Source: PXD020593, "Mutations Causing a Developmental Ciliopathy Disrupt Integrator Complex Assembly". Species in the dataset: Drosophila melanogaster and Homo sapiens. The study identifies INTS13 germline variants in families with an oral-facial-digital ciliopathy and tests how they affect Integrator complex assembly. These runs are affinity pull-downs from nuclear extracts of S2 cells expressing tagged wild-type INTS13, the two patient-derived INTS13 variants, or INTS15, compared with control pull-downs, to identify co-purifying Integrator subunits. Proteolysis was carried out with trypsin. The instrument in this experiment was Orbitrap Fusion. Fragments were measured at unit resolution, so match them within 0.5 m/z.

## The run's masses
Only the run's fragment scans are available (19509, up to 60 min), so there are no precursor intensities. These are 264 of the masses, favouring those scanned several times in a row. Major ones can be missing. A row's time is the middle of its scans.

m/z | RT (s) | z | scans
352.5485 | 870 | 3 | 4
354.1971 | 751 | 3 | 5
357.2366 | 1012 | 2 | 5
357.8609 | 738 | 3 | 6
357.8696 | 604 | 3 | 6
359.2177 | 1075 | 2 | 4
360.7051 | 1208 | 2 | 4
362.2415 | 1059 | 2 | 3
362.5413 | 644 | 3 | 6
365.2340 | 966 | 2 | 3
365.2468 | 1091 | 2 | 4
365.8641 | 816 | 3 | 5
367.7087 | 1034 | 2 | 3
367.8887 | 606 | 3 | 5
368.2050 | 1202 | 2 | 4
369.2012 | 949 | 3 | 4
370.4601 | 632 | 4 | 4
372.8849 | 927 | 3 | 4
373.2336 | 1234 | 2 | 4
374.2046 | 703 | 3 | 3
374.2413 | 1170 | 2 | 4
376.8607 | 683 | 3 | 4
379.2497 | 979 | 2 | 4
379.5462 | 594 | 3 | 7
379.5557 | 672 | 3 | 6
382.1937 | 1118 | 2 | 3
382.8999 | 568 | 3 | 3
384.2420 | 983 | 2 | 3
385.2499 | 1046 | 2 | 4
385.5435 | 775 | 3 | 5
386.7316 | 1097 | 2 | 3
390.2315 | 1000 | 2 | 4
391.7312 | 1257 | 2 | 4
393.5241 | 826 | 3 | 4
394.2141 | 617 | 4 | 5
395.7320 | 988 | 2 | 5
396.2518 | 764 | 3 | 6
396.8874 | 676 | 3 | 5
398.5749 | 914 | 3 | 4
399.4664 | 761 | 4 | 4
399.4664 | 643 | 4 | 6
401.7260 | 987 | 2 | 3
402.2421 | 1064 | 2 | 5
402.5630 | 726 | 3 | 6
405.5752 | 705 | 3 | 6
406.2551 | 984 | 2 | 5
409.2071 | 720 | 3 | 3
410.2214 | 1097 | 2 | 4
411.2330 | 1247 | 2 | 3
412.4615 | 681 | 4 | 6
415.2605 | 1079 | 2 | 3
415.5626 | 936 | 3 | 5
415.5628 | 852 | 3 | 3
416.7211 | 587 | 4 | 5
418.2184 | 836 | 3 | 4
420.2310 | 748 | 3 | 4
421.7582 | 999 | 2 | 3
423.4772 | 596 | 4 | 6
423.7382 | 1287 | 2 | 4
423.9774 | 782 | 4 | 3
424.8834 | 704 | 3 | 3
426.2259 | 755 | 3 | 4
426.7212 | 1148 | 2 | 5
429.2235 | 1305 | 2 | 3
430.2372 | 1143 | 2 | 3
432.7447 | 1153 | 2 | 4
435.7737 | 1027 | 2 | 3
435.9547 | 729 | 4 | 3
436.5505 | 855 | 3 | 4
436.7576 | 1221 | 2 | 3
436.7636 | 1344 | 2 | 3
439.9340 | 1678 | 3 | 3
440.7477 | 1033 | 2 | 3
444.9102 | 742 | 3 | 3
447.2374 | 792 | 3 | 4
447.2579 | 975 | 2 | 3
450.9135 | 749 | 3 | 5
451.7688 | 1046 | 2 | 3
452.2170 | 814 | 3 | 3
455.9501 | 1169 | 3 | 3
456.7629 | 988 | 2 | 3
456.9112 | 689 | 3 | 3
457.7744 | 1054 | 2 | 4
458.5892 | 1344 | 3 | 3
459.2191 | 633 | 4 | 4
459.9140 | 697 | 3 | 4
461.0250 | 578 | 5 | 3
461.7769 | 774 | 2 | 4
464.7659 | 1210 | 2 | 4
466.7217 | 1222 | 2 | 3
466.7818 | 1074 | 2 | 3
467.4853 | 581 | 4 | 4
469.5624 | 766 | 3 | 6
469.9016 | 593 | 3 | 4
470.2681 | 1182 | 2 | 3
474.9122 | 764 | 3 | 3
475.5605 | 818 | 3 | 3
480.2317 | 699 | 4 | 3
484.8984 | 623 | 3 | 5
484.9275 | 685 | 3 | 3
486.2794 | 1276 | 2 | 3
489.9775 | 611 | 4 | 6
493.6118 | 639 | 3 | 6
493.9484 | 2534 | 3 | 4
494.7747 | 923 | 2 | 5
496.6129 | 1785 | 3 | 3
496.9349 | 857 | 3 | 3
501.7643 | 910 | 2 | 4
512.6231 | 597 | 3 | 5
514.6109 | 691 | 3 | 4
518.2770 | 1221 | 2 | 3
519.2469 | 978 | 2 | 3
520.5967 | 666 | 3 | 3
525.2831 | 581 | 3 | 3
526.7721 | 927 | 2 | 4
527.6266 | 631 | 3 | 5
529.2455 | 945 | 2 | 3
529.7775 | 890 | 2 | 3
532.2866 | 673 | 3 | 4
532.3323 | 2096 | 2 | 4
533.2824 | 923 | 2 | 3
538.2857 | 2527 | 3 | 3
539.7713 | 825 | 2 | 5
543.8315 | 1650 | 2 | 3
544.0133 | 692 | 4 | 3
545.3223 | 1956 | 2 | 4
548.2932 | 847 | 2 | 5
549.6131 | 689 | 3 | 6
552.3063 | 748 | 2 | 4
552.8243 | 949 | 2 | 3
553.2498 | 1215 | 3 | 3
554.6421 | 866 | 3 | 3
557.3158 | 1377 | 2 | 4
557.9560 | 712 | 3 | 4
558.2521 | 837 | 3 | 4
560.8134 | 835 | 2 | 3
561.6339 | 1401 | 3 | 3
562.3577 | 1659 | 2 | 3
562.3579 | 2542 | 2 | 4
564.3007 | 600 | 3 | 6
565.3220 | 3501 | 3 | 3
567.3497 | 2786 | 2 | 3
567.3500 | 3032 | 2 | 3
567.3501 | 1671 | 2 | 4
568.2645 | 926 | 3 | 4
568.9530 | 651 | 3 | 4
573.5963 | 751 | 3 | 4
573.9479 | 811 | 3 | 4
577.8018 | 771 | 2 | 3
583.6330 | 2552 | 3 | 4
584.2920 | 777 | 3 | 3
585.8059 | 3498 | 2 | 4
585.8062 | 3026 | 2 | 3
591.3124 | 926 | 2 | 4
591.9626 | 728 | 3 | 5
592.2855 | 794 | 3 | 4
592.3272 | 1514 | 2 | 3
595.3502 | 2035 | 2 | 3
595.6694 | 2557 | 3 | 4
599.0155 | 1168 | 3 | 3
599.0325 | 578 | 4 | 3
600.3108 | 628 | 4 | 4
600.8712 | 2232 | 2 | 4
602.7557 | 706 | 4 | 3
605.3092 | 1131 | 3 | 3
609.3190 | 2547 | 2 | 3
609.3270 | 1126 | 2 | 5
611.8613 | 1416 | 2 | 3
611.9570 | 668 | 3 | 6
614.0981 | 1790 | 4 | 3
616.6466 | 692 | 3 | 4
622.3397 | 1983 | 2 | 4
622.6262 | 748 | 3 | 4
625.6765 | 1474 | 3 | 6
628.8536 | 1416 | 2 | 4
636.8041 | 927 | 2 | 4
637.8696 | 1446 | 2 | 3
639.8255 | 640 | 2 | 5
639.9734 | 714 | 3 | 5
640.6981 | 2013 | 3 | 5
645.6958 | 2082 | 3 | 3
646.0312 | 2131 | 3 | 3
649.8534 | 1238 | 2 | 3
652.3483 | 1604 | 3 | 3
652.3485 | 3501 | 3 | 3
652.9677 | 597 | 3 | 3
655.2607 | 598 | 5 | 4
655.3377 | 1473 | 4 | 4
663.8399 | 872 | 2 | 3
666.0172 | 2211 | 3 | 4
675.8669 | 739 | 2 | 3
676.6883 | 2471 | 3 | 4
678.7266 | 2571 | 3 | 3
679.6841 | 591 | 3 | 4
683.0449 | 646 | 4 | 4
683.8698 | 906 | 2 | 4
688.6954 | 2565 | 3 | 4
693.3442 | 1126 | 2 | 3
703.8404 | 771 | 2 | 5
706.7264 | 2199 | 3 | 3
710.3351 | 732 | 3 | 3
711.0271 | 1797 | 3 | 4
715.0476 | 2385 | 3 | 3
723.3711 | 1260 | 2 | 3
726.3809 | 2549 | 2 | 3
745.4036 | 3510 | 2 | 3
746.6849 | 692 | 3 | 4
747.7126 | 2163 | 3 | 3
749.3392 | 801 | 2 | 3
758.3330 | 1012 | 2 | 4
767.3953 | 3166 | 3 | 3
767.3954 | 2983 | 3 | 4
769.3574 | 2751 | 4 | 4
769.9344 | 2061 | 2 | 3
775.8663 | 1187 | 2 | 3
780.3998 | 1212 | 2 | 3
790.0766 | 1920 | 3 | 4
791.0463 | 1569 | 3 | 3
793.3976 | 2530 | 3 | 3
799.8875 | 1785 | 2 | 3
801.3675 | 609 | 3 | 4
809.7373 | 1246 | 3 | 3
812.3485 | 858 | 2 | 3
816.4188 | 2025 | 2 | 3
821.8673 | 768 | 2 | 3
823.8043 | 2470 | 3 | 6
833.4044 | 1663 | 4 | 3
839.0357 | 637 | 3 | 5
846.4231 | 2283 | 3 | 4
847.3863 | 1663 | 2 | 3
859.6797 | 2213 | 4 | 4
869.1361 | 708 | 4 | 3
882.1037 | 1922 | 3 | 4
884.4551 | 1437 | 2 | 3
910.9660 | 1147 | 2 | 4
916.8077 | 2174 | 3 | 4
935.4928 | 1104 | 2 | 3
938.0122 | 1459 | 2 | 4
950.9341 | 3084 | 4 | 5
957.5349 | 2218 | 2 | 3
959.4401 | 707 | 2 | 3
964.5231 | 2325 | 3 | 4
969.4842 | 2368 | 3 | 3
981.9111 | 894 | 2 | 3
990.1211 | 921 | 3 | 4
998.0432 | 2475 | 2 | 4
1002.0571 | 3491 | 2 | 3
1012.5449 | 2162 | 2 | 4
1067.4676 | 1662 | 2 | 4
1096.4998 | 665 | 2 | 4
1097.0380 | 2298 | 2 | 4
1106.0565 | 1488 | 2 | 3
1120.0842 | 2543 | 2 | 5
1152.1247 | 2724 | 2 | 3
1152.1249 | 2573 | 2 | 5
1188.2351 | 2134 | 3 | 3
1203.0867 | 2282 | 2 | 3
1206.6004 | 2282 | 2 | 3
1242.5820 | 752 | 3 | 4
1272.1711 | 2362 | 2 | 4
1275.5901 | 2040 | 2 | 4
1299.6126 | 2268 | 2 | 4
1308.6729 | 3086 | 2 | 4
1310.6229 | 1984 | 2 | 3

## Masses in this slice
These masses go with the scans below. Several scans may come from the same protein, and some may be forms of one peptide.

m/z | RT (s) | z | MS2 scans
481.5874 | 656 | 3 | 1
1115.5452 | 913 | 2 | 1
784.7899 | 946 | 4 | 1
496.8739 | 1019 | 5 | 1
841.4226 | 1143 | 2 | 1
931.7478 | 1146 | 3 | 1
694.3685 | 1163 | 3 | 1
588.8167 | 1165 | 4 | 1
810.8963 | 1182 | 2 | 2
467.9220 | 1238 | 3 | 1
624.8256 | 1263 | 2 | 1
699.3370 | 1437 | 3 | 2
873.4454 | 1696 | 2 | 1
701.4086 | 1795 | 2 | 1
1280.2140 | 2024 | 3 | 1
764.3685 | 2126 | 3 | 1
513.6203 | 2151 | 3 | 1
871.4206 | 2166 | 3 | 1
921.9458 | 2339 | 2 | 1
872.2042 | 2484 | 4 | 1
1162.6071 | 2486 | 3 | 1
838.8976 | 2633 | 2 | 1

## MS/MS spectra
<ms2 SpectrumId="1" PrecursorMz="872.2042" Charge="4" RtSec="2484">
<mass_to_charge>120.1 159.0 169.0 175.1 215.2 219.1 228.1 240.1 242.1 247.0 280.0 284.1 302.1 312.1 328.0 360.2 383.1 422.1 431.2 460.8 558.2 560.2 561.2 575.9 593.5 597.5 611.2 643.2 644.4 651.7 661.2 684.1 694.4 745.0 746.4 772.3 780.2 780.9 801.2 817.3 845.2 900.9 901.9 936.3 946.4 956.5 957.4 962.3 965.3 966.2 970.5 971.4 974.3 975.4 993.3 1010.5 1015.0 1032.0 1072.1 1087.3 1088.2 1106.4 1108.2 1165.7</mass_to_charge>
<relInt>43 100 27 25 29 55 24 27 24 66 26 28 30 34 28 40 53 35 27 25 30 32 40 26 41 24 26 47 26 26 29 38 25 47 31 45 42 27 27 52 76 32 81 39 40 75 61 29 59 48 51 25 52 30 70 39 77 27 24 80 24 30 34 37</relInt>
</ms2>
Call: VFIAETPTLAIDWVQLEANSTVLSDEFLAHR - very high, 99%
Source protein: DNA-directed RNA polymerase II subunit RPB3 (Polr2C, O97183, Drosophila melanogaster)
Identified fragments: y_1 175.1, y_2 312.1, y_3 383.1, y_5 643.2, y_6 772.3, y_8 974.3, y_9 1087.3, y_11++ 644.4, y_14++ 780.2, y_15++ 845.2, y_16++ 901.9, y_17++ 965.3, y_18++ 1015.0, y_19++ 1108.2, y_20++ 1165.7, b_2 247.0, b_3 360.2, b_4 431.2, b_5 560.2, b_6 661.2, F immonium 120.1, W immonium 159.0, y_8 iso1 975.4, y_9 iso1 1088.2

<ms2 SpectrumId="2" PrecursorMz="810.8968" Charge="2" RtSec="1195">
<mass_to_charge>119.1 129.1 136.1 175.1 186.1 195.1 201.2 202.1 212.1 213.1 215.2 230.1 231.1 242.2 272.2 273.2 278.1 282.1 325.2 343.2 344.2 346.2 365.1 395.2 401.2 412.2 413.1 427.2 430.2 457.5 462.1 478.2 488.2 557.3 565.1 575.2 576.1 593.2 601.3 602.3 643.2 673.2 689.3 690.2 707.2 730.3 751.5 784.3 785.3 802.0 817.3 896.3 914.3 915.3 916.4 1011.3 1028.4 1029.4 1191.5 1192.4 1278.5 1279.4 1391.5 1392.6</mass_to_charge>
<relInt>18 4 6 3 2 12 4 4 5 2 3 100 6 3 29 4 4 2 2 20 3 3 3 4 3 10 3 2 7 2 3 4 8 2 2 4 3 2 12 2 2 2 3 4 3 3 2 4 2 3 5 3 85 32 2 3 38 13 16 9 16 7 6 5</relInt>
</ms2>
Call: TQISYNPSELSEPR - very high, 99%
Source protein: a variant or close relative of Glutaminyl-peptide cyclotransferase (isoQC, Q86PD7, Drosophila melanogaster)
Identified fragments: y_1 175.1, y_2 272.2, y_3 401.2, y_4 488.2, y_5 601.3, y_6 730.3, y_7 817.3, y_8 914.3, y_9 1028.4, y_10 1191.5, y_11 1278.5, y_12 1391.5, b_2 230.1, b_3 343.2, b_4 430.2, b_5 593.2, b_6 707.2, y_9-NH3 1011.3, b_2-H2O 212.1, b_3-H2O 325.2, b_4-H2O 412.2, b_5-H2O 575.2, b_6-H2O 689.3, b_6-NH3 690.2, a_2 202.1, precursor-H2O++ 802.0, Y immonium 136.1, y_5 iso1 602.3, y_8 iso1 915.3, y_9 iso1 1029.4, y_10 iso1 1192.4, y_11 iso1 1279.4, y_12 iso1 1392.6

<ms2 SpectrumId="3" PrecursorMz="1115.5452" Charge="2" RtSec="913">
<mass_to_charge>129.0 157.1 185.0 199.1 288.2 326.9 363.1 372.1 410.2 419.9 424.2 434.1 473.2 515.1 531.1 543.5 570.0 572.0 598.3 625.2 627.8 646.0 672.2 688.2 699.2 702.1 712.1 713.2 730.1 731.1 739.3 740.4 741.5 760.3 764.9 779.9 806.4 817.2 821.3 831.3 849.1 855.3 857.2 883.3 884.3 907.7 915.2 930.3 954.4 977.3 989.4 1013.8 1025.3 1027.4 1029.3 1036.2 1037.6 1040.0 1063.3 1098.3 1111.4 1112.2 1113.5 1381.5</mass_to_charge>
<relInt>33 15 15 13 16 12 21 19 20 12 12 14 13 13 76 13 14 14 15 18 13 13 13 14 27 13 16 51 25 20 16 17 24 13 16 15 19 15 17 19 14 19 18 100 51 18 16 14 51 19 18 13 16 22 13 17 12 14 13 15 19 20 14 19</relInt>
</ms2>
Call: SATTSNSVTPATSAAPSPAPASEK - high, 90%
Source protein: Chromodomain-helicase-DNA-binding protein Mi-2 homolog (Mi-2, O97159, Drosophila melanogaster)
Identified fragments: y_3 363.1, y_4 434.1, y_5 531.1, y_7 699.2, y_9 883.3, y_10 954.4, y_11 1025.3, y_15 1381.5, b_9 849.1, y_1-H2O 129.0, b_9-H2O 831.3, a_9 821.3, a_11 989.4, y_9 iso1 884.3

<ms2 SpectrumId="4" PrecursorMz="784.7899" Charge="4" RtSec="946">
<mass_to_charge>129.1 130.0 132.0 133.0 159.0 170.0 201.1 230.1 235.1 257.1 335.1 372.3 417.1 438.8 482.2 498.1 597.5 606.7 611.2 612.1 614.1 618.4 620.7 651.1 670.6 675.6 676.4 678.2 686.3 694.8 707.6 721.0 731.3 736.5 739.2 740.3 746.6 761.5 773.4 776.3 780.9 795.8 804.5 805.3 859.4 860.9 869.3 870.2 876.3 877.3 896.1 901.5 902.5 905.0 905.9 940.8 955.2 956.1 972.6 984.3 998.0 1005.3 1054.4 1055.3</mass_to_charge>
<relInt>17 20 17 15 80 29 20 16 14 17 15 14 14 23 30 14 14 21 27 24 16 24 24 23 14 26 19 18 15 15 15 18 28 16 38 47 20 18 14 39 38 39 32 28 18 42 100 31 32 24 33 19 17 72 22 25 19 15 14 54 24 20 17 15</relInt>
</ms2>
Call: WSC(cam)PHC(cam)EADGGAAEEEDDDEHQEFC(cam)R - very high, 99%
Source protein: Chromodomain-helicase-DNA-binding protein Mi-2 homolog (Mi-2, O97159, Drosophila melanogaster)
Identified fragments: y_2 335.1, y_3 482.2, y_4 611.2, y_5 739.2, y_6 876.3, y_6++ 438.8, y_7 1005.3, y_9++ 618.4, y_11++ 740.3, y_13++ 869.3, y_14++ 905.0, y_15++ 940.8, y_24+++ 955.2, y_25+++ 984.3, y_6-NH3 859.4, W immonium 159.0

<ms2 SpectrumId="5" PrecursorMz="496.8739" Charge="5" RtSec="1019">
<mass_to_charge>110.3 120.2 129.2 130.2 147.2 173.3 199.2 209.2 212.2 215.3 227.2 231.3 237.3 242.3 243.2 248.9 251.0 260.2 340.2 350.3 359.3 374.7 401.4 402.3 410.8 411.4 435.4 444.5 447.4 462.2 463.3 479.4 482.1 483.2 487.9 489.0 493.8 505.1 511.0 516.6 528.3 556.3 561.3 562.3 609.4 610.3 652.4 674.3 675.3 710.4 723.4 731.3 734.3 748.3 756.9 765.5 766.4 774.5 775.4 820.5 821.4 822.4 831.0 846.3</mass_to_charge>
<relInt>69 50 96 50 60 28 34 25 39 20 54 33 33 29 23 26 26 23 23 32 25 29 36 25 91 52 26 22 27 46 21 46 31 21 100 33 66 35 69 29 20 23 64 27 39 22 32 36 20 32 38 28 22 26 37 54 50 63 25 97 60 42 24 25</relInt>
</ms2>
Call: KDFHAQKHPELESIPNLHVIK - very high, 99%
Source protein: Small ribosomal subunit protein eS10B (RpS10b, Q9VWG3, Drosophila melanogaster)
Identified fragments: y_1 147.2, y_2 260.2, y_3 359.3, y_4++ 248.9, y_5 609.4, y_6 723.4, y_7 820.5, b_4 528.3, b_12++ 731.3, b_13++ 774.5, b_14++ 831.0, y_2-H2O 242.3, H immonium 110.3, F immonium 120.2, y_7 iso1 821.4

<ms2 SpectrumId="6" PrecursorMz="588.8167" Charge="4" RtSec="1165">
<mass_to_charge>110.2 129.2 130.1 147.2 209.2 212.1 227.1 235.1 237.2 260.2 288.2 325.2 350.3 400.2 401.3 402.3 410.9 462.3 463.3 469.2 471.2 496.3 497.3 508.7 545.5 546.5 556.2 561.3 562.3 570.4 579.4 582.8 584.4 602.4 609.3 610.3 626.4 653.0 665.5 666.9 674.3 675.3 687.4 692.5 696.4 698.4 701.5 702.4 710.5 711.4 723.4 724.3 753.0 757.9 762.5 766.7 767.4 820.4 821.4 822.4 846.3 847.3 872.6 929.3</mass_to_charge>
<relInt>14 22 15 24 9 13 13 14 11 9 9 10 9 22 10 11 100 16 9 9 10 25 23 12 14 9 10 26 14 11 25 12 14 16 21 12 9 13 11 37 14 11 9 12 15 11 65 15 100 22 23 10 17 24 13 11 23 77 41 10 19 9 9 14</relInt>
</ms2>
Relative to scan 5, this peptide measures about 128.10 Da lighter. Shared peaks include that scan's y_1, y_2, y_5, y_6 and y_7. Moved by the same mass, divided by the ion's charge: scan 5's b_4 to 400.2 (b_3 here), b_12++ to 666.9 (b_11++ here), b_13++ to 710.5 (b_12++ here).
Call: DFHAQKHPELESIPNLHVIK - very high, 99%
Source protein: Small ribosomal subunit protein eS10B (RpS10b, Q9VWG3, Drosophila melanogaster)
Identified fragments: y_1 147.2, y_2 260.2, y_4 496.3, y_5 609.3, y_6 723.4, y_7 820.4, y_7++ 410.9, y_12++ 696.4, b_3 400.2, b_4 471.2, b_10++ 602.4, b_11++ 666.9, b_12++ 710.5, b_15++ 872.6, b_7-H2O 846.3, b_12-H2O++ 701.5, a_2 235.1, precursor-H2O++++ 584.4, H immonium 110.2, y_6 iso1 724.3, y_7 iso1 821.4, b_7-H2O iso1 847.3

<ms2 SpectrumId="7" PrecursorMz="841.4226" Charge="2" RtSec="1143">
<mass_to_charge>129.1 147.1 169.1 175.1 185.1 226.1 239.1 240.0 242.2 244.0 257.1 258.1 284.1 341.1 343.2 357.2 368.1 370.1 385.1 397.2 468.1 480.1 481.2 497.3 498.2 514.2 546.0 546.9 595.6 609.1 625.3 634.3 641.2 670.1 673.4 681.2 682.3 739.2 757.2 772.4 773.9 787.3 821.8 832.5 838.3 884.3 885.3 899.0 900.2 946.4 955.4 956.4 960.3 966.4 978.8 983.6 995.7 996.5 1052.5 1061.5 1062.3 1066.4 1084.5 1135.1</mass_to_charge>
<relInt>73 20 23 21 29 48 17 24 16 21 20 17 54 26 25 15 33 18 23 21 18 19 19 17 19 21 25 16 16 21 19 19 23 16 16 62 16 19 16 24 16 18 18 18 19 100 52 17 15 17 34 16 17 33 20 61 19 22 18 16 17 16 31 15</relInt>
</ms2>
Call: QDVAALEAPPTGGNVDK - high, 90%
Source protein: Chromodomain-helicase-DNA-binding protein Mi-2 homolog (Mi-2, O97159, Drosophila melanogaster)
Identified fragments: y_1 147.1, y_8 787.3, y_9 884.3, y_10 955.4, y_11 1084.5, b_2 244.0, y_1-H2O 129.1, y_5-H2O 514.2, b_2-H2O 226.1, b_4-NH3 397.2, b_5-NH3 468.1, b_3 or y_3-H2O 343.2, precursor-H2O++ 832.5, y_9 iso1 885.3, y_10 iso1 956.4

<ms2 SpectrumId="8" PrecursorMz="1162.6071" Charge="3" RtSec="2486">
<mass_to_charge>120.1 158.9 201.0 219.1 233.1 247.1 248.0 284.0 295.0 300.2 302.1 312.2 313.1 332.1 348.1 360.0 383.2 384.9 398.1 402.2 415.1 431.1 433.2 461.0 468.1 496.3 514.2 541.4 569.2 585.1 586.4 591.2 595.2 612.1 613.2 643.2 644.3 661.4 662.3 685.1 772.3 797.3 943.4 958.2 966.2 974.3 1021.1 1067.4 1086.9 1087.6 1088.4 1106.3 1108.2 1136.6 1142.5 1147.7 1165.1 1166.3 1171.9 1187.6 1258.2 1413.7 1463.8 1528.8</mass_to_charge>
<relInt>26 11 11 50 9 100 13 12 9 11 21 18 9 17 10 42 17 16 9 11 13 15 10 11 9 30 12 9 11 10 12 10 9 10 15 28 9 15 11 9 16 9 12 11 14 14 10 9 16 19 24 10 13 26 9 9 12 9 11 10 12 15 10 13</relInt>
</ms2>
Same neutral mass as scan 1, at another charge and at about the same time. The peaks in common include scan 1's b_4, b_6, y_2, y_3, y_6, y_8, y_9 and y_19++.
Call: VFIAETPTLAIDWVQLEANSTVLSDEFLAHR - very high, 99%
Source protein: DNA-directed RNA polymerase II subunit RPB3 (Polr2C, O97183, Drosophila melanogaster)
Identified fragments: y_2 312.2, y_3 383.2, y_4 496.3, y_6 772.3, y_8 974.3, y_9 1087.6, y_19++ 1108.2, y_26++ 1463.8, b_2 247.1, b_3 360.0, b_4 431.1, b_6 661.4, y_2-NH3 295.0, a_2 219.1, a_3 332.1, y_5 or b_6-H2O 643.2, F immonium 120.1, W immonium 158.9

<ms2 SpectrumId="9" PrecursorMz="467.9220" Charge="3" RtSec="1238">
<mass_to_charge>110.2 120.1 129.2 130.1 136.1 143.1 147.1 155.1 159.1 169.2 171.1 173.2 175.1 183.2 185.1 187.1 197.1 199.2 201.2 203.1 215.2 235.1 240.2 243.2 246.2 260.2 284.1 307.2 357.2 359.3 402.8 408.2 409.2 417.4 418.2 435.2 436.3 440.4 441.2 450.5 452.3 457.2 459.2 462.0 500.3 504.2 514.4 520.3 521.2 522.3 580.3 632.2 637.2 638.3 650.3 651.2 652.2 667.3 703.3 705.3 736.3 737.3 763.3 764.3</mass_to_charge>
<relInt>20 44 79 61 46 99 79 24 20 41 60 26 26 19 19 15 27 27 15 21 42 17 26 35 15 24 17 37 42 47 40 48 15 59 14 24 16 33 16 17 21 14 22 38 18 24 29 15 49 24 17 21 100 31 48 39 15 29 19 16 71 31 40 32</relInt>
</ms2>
Call: QQEIVHYFPIK - high, 90%
Source protein: Transcription initiation factor TFIID subunit 2 (Taf2, Q24325, Drosophila melanogaster)
Identified fragments: y_1 147.1, y_2 260.2, y_3 357.2, y_4 504.2, y_5 667.3, y_6++ 402.8, y_7++ 452.3, y_10++ 637.2, b_2-NH3 240.2, b_8-H2O++ 514.4, y_1-H2O or b_2++ 129.2, precursor-H2O+++ 462.0, H immonium 110.2, F immonium 120.1, Y immonium 136.1

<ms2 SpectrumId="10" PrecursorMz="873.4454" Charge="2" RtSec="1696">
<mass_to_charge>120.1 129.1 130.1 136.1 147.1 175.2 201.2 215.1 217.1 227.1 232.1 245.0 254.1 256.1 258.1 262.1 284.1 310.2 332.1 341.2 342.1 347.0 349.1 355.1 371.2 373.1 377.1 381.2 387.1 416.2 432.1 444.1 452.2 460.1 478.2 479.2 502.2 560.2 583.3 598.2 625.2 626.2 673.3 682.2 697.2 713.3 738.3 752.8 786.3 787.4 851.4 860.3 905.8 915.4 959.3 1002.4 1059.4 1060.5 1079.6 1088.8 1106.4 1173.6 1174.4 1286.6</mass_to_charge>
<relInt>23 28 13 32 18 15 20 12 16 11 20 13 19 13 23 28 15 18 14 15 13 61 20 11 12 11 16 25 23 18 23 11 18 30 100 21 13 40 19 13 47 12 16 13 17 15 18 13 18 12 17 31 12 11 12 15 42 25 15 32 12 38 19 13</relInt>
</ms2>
Call: AC(cam)DILNGSELLGSQLR - very high, 99%
Source protein: RNA-binding protein Rsf1 (Rsf1, Q24491, Drosophila melanogaster)
Identified fragments: y_1 175.2, y_3 416.2, y_5 560.2, y_6 673.3, y_8 915.4, y_9 1002.4, y_10 1059.4, y_11 1173.6, y_12 1286.6, b_2 232.1, b_3 347.0, b_4 460.1, a_4 432.1, y_10 iso1 1060.5, y_11 iso1 1174.4

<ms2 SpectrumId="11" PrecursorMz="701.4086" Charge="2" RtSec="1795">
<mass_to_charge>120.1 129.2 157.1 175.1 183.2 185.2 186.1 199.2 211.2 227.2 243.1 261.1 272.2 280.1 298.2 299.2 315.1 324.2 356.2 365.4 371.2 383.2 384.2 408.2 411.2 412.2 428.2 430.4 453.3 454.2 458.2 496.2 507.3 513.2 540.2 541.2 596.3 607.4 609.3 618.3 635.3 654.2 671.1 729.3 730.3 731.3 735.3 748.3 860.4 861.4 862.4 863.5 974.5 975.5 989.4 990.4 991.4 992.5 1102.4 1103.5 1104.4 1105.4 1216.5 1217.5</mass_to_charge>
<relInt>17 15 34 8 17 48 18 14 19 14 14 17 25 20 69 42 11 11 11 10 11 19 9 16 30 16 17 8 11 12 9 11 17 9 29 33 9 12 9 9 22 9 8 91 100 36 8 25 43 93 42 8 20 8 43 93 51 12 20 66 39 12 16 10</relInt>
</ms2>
Call: IGQELLIQVFNK - very high, 99%
Source protein: Transcription initiation factor TFIID subunit 2 (Taf2, Q24325, Drosophila melanogaster)
Identified fragments: y_2 261.1, y_3 408.2, y_4 507.3, y_5 635.3, y_6 748.3, y_7 861.4, y_8 974.5, y_9 1103.5, b_4 428.2, b_5 541.2, b_6 654.2, y_2-H2O 243.1, y_5-NH3 618.3, b_4-NH3 411.2, a_5 513.2, F immonium 120.1, y_7 iso1 862.4, y_8 iso1 975.5, y_9 iso1 1104.4

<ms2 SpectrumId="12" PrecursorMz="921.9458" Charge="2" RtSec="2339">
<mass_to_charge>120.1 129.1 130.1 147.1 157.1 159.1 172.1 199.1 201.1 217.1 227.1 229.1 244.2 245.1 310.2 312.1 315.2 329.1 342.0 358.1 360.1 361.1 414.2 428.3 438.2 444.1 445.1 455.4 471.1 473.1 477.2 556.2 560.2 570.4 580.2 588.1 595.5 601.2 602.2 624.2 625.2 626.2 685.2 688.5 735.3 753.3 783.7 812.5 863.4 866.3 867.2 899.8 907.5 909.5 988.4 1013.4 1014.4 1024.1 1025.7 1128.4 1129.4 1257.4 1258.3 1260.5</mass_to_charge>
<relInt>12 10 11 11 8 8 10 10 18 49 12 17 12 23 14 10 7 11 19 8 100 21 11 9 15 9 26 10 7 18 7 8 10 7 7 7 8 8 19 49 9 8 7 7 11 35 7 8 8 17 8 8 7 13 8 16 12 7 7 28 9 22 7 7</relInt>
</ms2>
Call: MLDILEDFLEGEQYK - very high, 99%
Source protein: Chromodomain-helicase-DNA-binding protein Mi-2 homolog (Mi-2, O97159, Drosophila melanogaster)
Identified fragments: y_1 147.1, y_2 310.2, y_3 438.2, y_5 624.2, y_6 753.3, y_7 866.3, y_8 1013.4, y_9 1128.4, y_10 1257.4, b_2 245.1, b_3 360.1, b_4 473.1, y_1-H2O 129.1, y_1-NH3 130.1, y_6-H2O 735.3, b_2-H2O 227.1, b_3-H2O 342.0, a_2 217.1, a_4 445.1, F immonium 120.1, b_3 iso1 361.1, y_5 iso1 625.2, y_7 iso1 867.2, y_8 iso1 1014.4, y_9 iso1 1129.4, y_10 iso1 1258.3

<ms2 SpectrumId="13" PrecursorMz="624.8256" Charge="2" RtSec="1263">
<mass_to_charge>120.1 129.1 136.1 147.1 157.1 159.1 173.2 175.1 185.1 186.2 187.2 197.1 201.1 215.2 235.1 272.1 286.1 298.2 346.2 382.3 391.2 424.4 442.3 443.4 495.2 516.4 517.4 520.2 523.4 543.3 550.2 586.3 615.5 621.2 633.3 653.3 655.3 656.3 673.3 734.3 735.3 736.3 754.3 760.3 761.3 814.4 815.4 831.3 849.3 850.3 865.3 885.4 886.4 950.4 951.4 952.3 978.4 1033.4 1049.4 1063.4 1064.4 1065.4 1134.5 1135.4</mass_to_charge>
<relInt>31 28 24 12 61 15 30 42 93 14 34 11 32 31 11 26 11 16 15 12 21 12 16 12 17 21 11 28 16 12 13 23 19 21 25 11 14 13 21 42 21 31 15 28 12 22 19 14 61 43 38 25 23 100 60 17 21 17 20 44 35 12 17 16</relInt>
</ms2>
Call: LALTDTIESER at M+1 - high, 90%
Source protein: Transcription initiation factor TFIID subunit 2 (Taf2, Q24325, Drosophila melanogaster)
Identified fragments: y_1 175.1, y_3 391.2, y_4 520.2, y_5 633.3, y_6 734.3, y_7 849.3, y_8 950.4, y_9 1063.4, y_10 1134.5, b_2 185.1, b_3 298.2, y_2-H2O 286.1, y_7-H2O 831.3, a_2 157.1, precursor-H2O++ 615.5, y_6 iso1 735.3, y_8 iso1 951.4, y_9 iso1 1064.4, y_10 iso1 1135.4

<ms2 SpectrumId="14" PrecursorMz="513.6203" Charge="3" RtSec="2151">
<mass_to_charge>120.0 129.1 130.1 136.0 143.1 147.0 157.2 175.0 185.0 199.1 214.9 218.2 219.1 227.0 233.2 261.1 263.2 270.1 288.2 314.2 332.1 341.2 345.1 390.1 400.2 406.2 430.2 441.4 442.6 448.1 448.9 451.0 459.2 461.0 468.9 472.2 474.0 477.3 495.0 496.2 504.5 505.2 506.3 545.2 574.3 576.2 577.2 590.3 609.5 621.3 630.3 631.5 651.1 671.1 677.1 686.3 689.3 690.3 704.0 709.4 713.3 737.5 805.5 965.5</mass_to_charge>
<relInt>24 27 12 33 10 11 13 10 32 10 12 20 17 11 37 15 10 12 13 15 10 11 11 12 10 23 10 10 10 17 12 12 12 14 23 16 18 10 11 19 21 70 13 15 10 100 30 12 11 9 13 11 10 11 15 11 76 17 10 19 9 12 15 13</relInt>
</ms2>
Call: LFALEYLLAGTEAK - very high, 99%
Source protein: Glutaminyl-peptide cyclotransferase (isoQC, Q86PD7, Drosophila melanogaster)
Identified fragments: y_1 147.0, y_2 218.2, y_4 448.1, y_5 505.2, y_6 576.2, y_7 689.3, y_7++ 345.1, y_9 965.5, y_13++ 713.3, b_2 261.1, b_3 332.1, b_5 574.3, y_4-H2O 430.2, a_2 233.2, a_6 709.4, F immonium 120.0, Y immonium 136.0, y_5 iso1 506.3, y_6 iso1 577.2, y_7 iso1 690.3

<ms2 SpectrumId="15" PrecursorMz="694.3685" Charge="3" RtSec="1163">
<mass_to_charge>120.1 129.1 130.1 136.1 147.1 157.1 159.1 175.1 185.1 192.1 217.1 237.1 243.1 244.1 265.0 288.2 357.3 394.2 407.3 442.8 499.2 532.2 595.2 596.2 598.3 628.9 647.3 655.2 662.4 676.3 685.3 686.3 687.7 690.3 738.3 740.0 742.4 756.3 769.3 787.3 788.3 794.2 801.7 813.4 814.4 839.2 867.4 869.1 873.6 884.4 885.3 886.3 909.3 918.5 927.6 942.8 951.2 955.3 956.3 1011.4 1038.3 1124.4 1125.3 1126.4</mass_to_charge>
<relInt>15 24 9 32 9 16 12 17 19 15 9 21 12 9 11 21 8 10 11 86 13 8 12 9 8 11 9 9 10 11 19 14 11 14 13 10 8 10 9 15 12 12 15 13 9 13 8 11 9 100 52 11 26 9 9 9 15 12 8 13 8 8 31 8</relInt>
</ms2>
Against scan 7, the neutral mass is about 399.25 Da heavier. Recurring here: that scan's y_1, y_8 and y_9.
Call: SALKQDVAALEAPPTGGNVDK - very high, 99%
Source protein: Chromodomain-helicase-DNA-binding protein Mi-2 homolog (Mi-2, O97159, Drosophila melanogaster)
Identified fragments: y_1 147.1, y_5 532.2, y_7 690.3, y_8 787.3, y_8++ 394.2, y_9 884.4, b_2 159.1, b_7 742.4, b_8 813.4, b_8++ 407.3, b_10++ 499.2, y_1-H2O 129.1, b_9++ or y_9++ 442.8, b_9-NH3 or y_9-NH3 867.4, b_8 iso1 814.4, y_9 iso1 885.3

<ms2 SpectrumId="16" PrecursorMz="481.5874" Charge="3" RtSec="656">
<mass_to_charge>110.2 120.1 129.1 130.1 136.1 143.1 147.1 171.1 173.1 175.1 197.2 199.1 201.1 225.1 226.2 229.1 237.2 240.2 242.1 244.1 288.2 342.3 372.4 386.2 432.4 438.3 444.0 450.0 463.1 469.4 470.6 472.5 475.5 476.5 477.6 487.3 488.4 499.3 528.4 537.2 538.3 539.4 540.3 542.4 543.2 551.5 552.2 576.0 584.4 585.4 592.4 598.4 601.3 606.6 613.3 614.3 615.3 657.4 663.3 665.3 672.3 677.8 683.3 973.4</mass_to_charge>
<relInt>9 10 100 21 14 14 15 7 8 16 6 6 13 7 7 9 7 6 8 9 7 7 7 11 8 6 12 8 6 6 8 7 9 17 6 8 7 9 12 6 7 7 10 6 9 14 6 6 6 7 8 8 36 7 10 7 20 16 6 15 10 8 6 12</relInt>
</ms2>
Call: LKVEDDEDRPVK - very high, 99%
Source protein: Chromodomain-helicase-DNA-binding protein Mi-2 homolog (Mi-2, O97159, Drosophila melanogaster)
Identified fragments: y_1 147.1, y_4 499.3, y_6++ 372.4, y_8 973.4, y_8++ 487.3, y_10++ 601.3, y_11++ 665.3, y_11+++ 444.0, b_2 242.1, b_3++ 171.1, b_5 585.4, y_1-H2O 129.1, y_2-NH3 229.1, b_2-NH3 225.1

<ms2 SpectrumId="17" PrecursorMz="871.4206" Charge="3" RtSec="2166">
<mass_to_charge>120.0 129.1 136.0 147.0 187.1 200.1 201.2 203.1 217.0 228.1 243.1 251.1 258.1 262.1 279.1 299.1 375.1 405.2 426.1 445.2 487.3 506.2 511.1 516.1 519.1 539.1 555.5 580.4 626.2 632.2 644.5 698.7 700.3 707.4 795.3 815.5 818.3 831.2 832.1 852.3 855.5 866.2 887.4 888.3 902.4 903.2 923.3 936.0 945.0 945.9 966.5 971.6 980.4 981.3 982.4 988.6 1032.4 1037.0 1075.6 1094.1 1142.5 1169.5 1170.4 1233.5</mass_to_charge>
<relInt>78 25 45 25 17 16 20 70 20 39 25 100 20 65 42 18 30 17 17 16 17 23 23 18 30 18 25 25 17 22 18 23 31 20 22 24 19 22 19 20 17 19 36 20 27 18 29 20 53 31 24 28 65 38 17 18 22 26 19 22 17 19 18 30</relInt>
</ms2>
Call: FMFNIADGGFTELHTLWLNEEK - very high, 99%
Source protein: Chromodomain-helicase-DNA-binding protein Mi-2 homolog (Mi-2, O97159, Drosophila melanogaster)
Identified fragments: y_1 147.0, y_3 405.2, y_3++ 203.1, y_4 519.1, y_5 632.2, y_6 818.3, y_8 1032.4, y_9 1169.5, y_15++ 887.4, y_16++ 945.0, y_17++ 980.4, y_18++ 1037.0, y_19++ 1094.1, b_2 279.1, b_3 426.1, y_1-H2O 129.1, y_2-H2O 258.1, y_17-H2O++ 971.6, a_2 251.1, b_21++ or y_21++ 1233.5, F immonium 120.0

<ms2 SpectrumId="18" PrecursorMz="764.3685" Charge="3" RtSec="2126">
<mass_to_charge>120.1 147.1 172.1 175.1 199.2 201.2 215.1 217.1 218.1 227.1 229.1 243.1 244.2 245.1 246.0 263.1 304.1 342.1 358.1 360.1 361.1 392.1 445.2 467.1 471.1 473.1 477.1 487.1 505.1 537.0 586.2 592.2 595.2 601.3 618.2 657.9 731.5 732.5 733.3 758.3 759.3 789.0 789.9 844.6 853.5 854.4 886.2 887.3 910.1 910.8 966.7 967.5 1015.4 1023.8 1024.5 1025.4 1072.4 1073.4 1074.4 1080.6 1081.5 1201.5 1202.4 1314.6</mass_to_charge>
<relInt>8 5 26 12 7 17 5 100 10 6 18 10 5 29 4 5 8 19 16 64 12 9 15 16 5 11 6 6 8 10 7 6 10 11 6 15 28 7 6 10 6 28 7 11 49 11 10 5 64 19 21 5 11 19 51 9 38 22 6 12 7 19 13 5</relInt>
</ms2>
Relative to scan 12, this peptide measures about 448.21 Da heavier. Recurring here: that scan's b_2, b_3 and b_4. Shifted by that mass: that scan's y_1 to 595.2 (y_4 here), y_2 to 758.3 (y_5 here), y_5 to 1072.4 (y_8 here), y_6 to 1201.5 (y_9 here), y_7 to 1314.6 (y_10 here).
Call: MLDILEDFLEGEQYKYER - very high, 99%
Source protein: Chromodomain-helicase-DNA-binding protein Mi-2 homolog (Mi-2, O97159, Drosophila melanogaster)
Identified fragments: y_1 175.1, y_2 304.1, y_3 467.1, y_4 595.2, y_5 758.3, y_7 1015.4, y_8 1072.4, y_9 1201.5, y_10 1314.6, y_10++ 657.9, y_11++ 731.5, y_12++ 789.0, y_13++ 853.5, y_14++ 910.1, y_15++ 966.7, y_16++ 1024.5, y_17++ 1080.6, b_2 245.1, b_3 360.1, b_4 473.1, b_5 586.2, y_9-H2O++ 592.2, y_13-H2O++ 844.6, b_2-H2O 227.1, b_3-H2O 342.1, a_2 217.1, a_4 445.2, b_9-H2O++ or y_8++ 537.0, y_9++ or b_10-H2O++ 601.3, F immonium 120.1, b_3 iso1 361.1, y_5 iso1 759.3, y_8 iso1 1073.4, y_9 iso1 1202.4

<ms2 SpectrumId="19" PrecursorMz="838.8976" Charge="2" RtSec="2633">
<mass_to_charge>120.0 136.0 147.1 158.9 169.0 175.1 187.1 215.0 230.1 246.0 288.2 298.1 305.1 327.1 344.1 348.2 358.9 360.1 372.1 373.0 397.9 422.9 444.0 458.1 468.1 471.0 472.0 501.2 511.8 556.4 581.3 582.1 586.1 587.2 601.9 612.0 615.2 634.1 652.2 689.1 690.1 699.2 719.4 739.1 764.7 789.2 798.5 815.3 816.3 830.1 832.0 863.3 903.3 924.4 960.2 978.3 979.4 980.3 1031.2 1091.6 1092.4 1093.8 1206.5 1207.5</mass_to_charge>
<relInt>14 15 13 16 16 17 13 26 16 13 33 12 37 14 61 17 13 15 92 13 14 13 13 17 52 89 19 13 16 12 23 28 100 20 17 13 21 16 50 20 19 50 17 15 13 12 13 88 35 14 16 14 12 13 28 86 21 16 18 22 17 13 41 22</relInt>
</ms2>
Call: C(pyrocam)DIVDLYYALYGTK - moderate, 70%
Source protein: Transcription initiation factor TFIID subunit 2 (Taf2, Q24325, Drosophila melanogaster), if the peptide is right
Identified fragments: y_1 147.1, y_3 305.1, y_4 468.1, y_5 581.3, y_6 652.2, y_7 815.3, y_8 978.3, y_9 1091.6, y_10 1206.5, b_3 372.1, b_4 471.0, b_5 586.1, b_6 699.2, y_2-H2O 230.1, a_3 344.1, Y immonium 136.0, b_3 iso1 373.0, b_4 iso1 472.0, b_5 iso1 587.2, y_7 iso1 816.3, y_8 iso1 979.4, y_9 iso1 1092.4, y_10 iso1 1207.5

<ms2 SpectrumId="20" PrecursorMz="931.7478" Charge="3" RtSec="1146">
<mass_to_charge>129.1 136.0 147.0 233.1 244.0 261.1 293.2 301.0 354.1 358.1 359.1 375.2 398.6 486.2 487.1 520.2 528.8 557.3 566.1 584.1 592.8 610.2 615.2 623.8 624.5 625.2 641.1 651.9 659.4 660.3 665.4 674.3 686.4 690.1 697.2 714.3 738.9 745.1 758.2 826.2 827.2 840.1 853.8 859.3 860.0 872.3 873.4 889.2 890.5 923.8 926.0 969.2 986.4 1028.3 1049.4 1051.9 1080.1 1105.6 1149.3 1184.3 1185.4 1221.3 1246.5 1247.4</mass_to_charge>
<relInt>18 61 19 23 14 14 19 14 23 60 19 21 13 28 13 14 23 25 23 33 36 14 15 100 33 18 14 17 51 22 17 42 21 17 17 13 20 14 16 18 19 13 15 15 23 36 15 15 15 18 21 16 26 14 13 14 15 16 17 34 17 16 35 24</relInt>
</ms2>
Call: SEHTELEDDQYEAPYNWEAKPNK - very high, 99%
Source protein: DNA-directed RNA polymerase II subunit RPB3 (Polr2C, O97183, Drosophila melanogaster)
Identified fragments: y_1 147.0, y_2 261.1, y_3 358.1, y_4 486.2, y_5 557.3, y_6 686.4, y_7 872.3, y_8 986.4, y_9 1149.3, y_10 1246.5, y_10++ 623.8, y_11++ 659.4, y_17++ 1049.4, y_18++ 1105.6, y_21+++ 860.0, b_3 354.1, b_5 584.1, b_6 697.2, b_7 826.2, b_9++ 528.8, b_10 1184.3, b_10++ 592.8, b_11++ 674.3, b_12++ 738.9, b_5-H2O 566.1, b_11-H2O++ 665.4, a_9 1028.3, y_2-NH3 or y_4++ 244.0, Y immonium 136.0, y_3 iso1 359.1, y_7 iso1 873.4, b_10 iso1 1185.4, y_10 iso1 1247.4

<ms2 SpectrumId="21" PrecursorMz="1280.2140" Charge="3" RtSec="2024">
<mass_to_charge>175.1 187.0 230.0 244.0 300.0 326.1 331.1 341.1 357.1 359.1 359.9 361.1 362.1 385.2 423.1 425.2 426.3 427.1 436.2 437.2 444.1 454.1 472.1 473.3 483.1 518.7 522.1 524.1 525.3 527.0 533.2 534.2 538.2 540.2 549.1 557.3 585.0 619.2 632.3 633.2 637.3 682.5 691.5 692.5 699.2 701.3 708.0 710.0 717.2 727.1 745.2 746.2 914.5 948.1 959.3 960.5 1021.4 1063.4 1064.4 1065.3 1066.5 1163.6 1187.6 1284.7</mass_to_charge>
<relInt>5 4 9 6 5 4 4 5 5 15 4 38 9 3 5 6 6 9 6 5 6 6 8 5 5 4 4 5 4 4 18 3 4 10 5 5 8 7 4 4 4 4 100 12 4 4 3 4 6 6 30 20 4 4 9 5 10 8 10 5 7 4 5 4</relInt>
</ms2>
Call: DGGELLC(cam)C(cam)DSC(cam)PSAYHTFC(cam)LNPPLDTIPDGDWR - high, 90%
Source protein: Chromodomain-helicase-DNA-binding protein Mi-2 homolog (Mi-2, O97159, Drosophila melanogaster)
Identified fragments: y_1 175.1, y_2 361.1, y_4 533.2, y_8 959.3, y_10 1187.6, y_12++ 691.5, b_3 230.0, b_4 359.1, b_5 472.1, b_4-H2O 341.1, b_5-H2O 454.1, a_6 557.3, y_6 or b_7 745.2, y_2 iso1 362.1, y_4 iso1 534.2, y_8 iso1 960.5

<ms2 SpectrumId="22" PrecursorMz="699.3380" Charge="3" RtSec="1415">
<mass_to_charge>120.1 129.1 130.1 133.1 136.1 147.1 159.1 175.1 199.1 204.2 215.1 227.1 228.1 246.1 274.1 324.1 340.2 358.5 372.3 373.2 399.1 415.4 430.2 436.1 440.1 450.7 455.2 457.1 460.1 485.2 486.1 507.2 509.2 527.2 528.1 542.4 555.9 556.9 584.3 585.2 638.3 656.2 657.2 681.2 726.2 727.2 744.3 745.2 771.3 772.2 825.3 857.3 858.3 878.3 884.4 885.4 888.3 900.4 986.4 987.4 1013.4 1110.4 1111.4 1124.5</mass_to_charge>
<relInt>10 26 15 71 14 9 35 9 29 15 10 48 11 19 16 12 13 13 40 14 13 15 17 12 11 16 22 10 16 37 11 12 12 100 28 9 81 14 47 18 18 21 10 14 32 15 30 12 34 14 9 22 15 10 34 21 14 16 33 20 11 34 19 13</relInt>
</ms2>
Call: AYHLVC(cam)LEPELDEPPEGK - very high, 99%
Source protein: Chromodomain-helicase-DNA-binding protein Mi-2 homolog (Mi-2, O97159, Drosophila melanogaster)
Identified fragments: y_1 147.1, y_2 204.2, y_4 430.2, y_5 527.2, y_6 656.2, y_7 771.3, y_8 884.4, y_9 1013.4, y_9++ 507.2, y_10 1110.4, y_10++ 555.9, b_4 485.2, b_5 584.3, b_6 744.3, b_7 857.3, b_8 986.4, b_9++ 542.4, y_5-H2O 509.2, b_6-H2O 726.2, Y immonium 136.1, b_4 iso1 486.1, y_5 iso1 528.1, b_5 iso1 585.2, y_6 iso1 657.2, b_6-H2O iso1 727.2, b_6 iso1 745.2, y_7 iso1 772.2, b_7 iso1 858.3, y_8 iso1 885.4, b_8 iso1 987.4, y_10 iso1 1111.4

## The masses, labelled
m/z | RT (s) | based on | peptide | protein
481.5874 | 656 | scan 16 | LKVEDDEDRPVK | Mi-2
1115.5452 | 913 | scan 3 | SATTSNSVTPATSAAPSPAPASEK | Mi-2
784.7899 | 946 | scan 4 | WSC(cam)PHC(cam)EADGGAAEEEDDDEHQEFC(cam)R | Mi-2
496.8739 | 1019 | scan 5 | KDFHAQKHPELESIPNLHVIK | RpS10b
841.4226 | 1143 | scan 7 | QDVAALEAPPTGGNVDK | Mi-2
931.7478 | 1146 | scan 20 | SEHTELEDDQYEAPYNWEAKPNK | Polr2C
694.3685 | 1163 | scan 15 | SALKQDVAALEAPPTGGNVDK | Mi-2
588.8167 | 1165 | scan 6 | DFHAQKHPELESIPNLHVIK | RpS10b
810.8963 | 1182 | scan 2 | TQISYNPSELSEPR | a variant or close relative of isoQC
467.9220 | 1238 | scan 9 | QQEIVHYFPIK | Taf2
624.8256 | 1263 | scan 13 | LALTDTIESER at M+1 | Taf2
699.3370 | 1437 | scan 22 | AYHLVC(cam)LEPELDEPPEGK | Mi-2
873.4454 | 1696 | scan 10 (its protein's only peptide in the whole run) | AC(cam)DILNGSELLGSQLR | Rsf1 (rests on one peptide)
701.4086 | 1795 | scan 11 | IGQELLIQVFNK | Taf2
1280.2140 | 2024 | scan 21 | DGGELLC(cam)C(cam)DSC(cam)PSAYHTFC(cam)LNPPLDTIPDGDWR | Mi-2
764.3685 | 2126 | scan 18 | MLDILEDFLEGEQYKYER | Mi-2
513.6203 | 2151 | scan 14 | LFALEYLLAGTEAK | isoQC
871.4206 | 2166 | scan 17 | FMFNIADGGFTELHTLWLNEEK | Mi-2
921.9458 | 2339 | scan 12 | MLDILEDFLEGEQYK | Mi-2
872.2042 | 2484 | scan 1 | VFIAETPTLAIDWVQLEANSTVLSDEFLAHR | Polr2C
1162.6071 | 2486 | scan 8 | VFIAETPTLAIDWVQLEANSTVLSDEFLAHR | Polr2C
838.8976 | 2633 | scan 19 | C(pyrocam)DIVDLYYALYGTK (uncertain) | Taf2, if the peptide is right

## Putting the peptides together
- Scans 1, 8 and 20: 2 peptides of DNA-directed RNA polymerase II subunit RPB3 (Polr2C, O97183, Drosophila melanogaster). These scans cover residues 37-67 and 207-229 of its 275 residues.
- Scans 2 and 14: 2 peptides of Glutaminyl-peptide cyclotransferase (isoQC, Q86PD7, Drosophila melanogaster) or of its close relatives.
- Scans 3, 4, 7, 12, 15, 16, 17, 18, 21 and 22: 10 peptides of Chromodomain-helicase-DNA-binding protein Mi-2 homolog (Mi-2, O97159, Drosophila melanogaster). These scans cover residues 398-441, 445-477, 688-699, 1080-1097, 1526-1570 and 1727-1748 of its 1982 residues.
- Scans 5 and 6: 2 peptides of Small ribosomal subunit protein eS10B (RpS10b, Q9VWG3, Drosophila melanogaster). These scans cover residues 25-45 of its 160 residues.
- Scans 9, 11 and 13: 3 peptides of Transcription initiation factor TFIID subunit 2 (Taf2, Q24325, Drosophila melanogaster). These scans cover residues 429-439, 467-478 and 682-692 of its 1221 residues. Scan 19 may belong here too.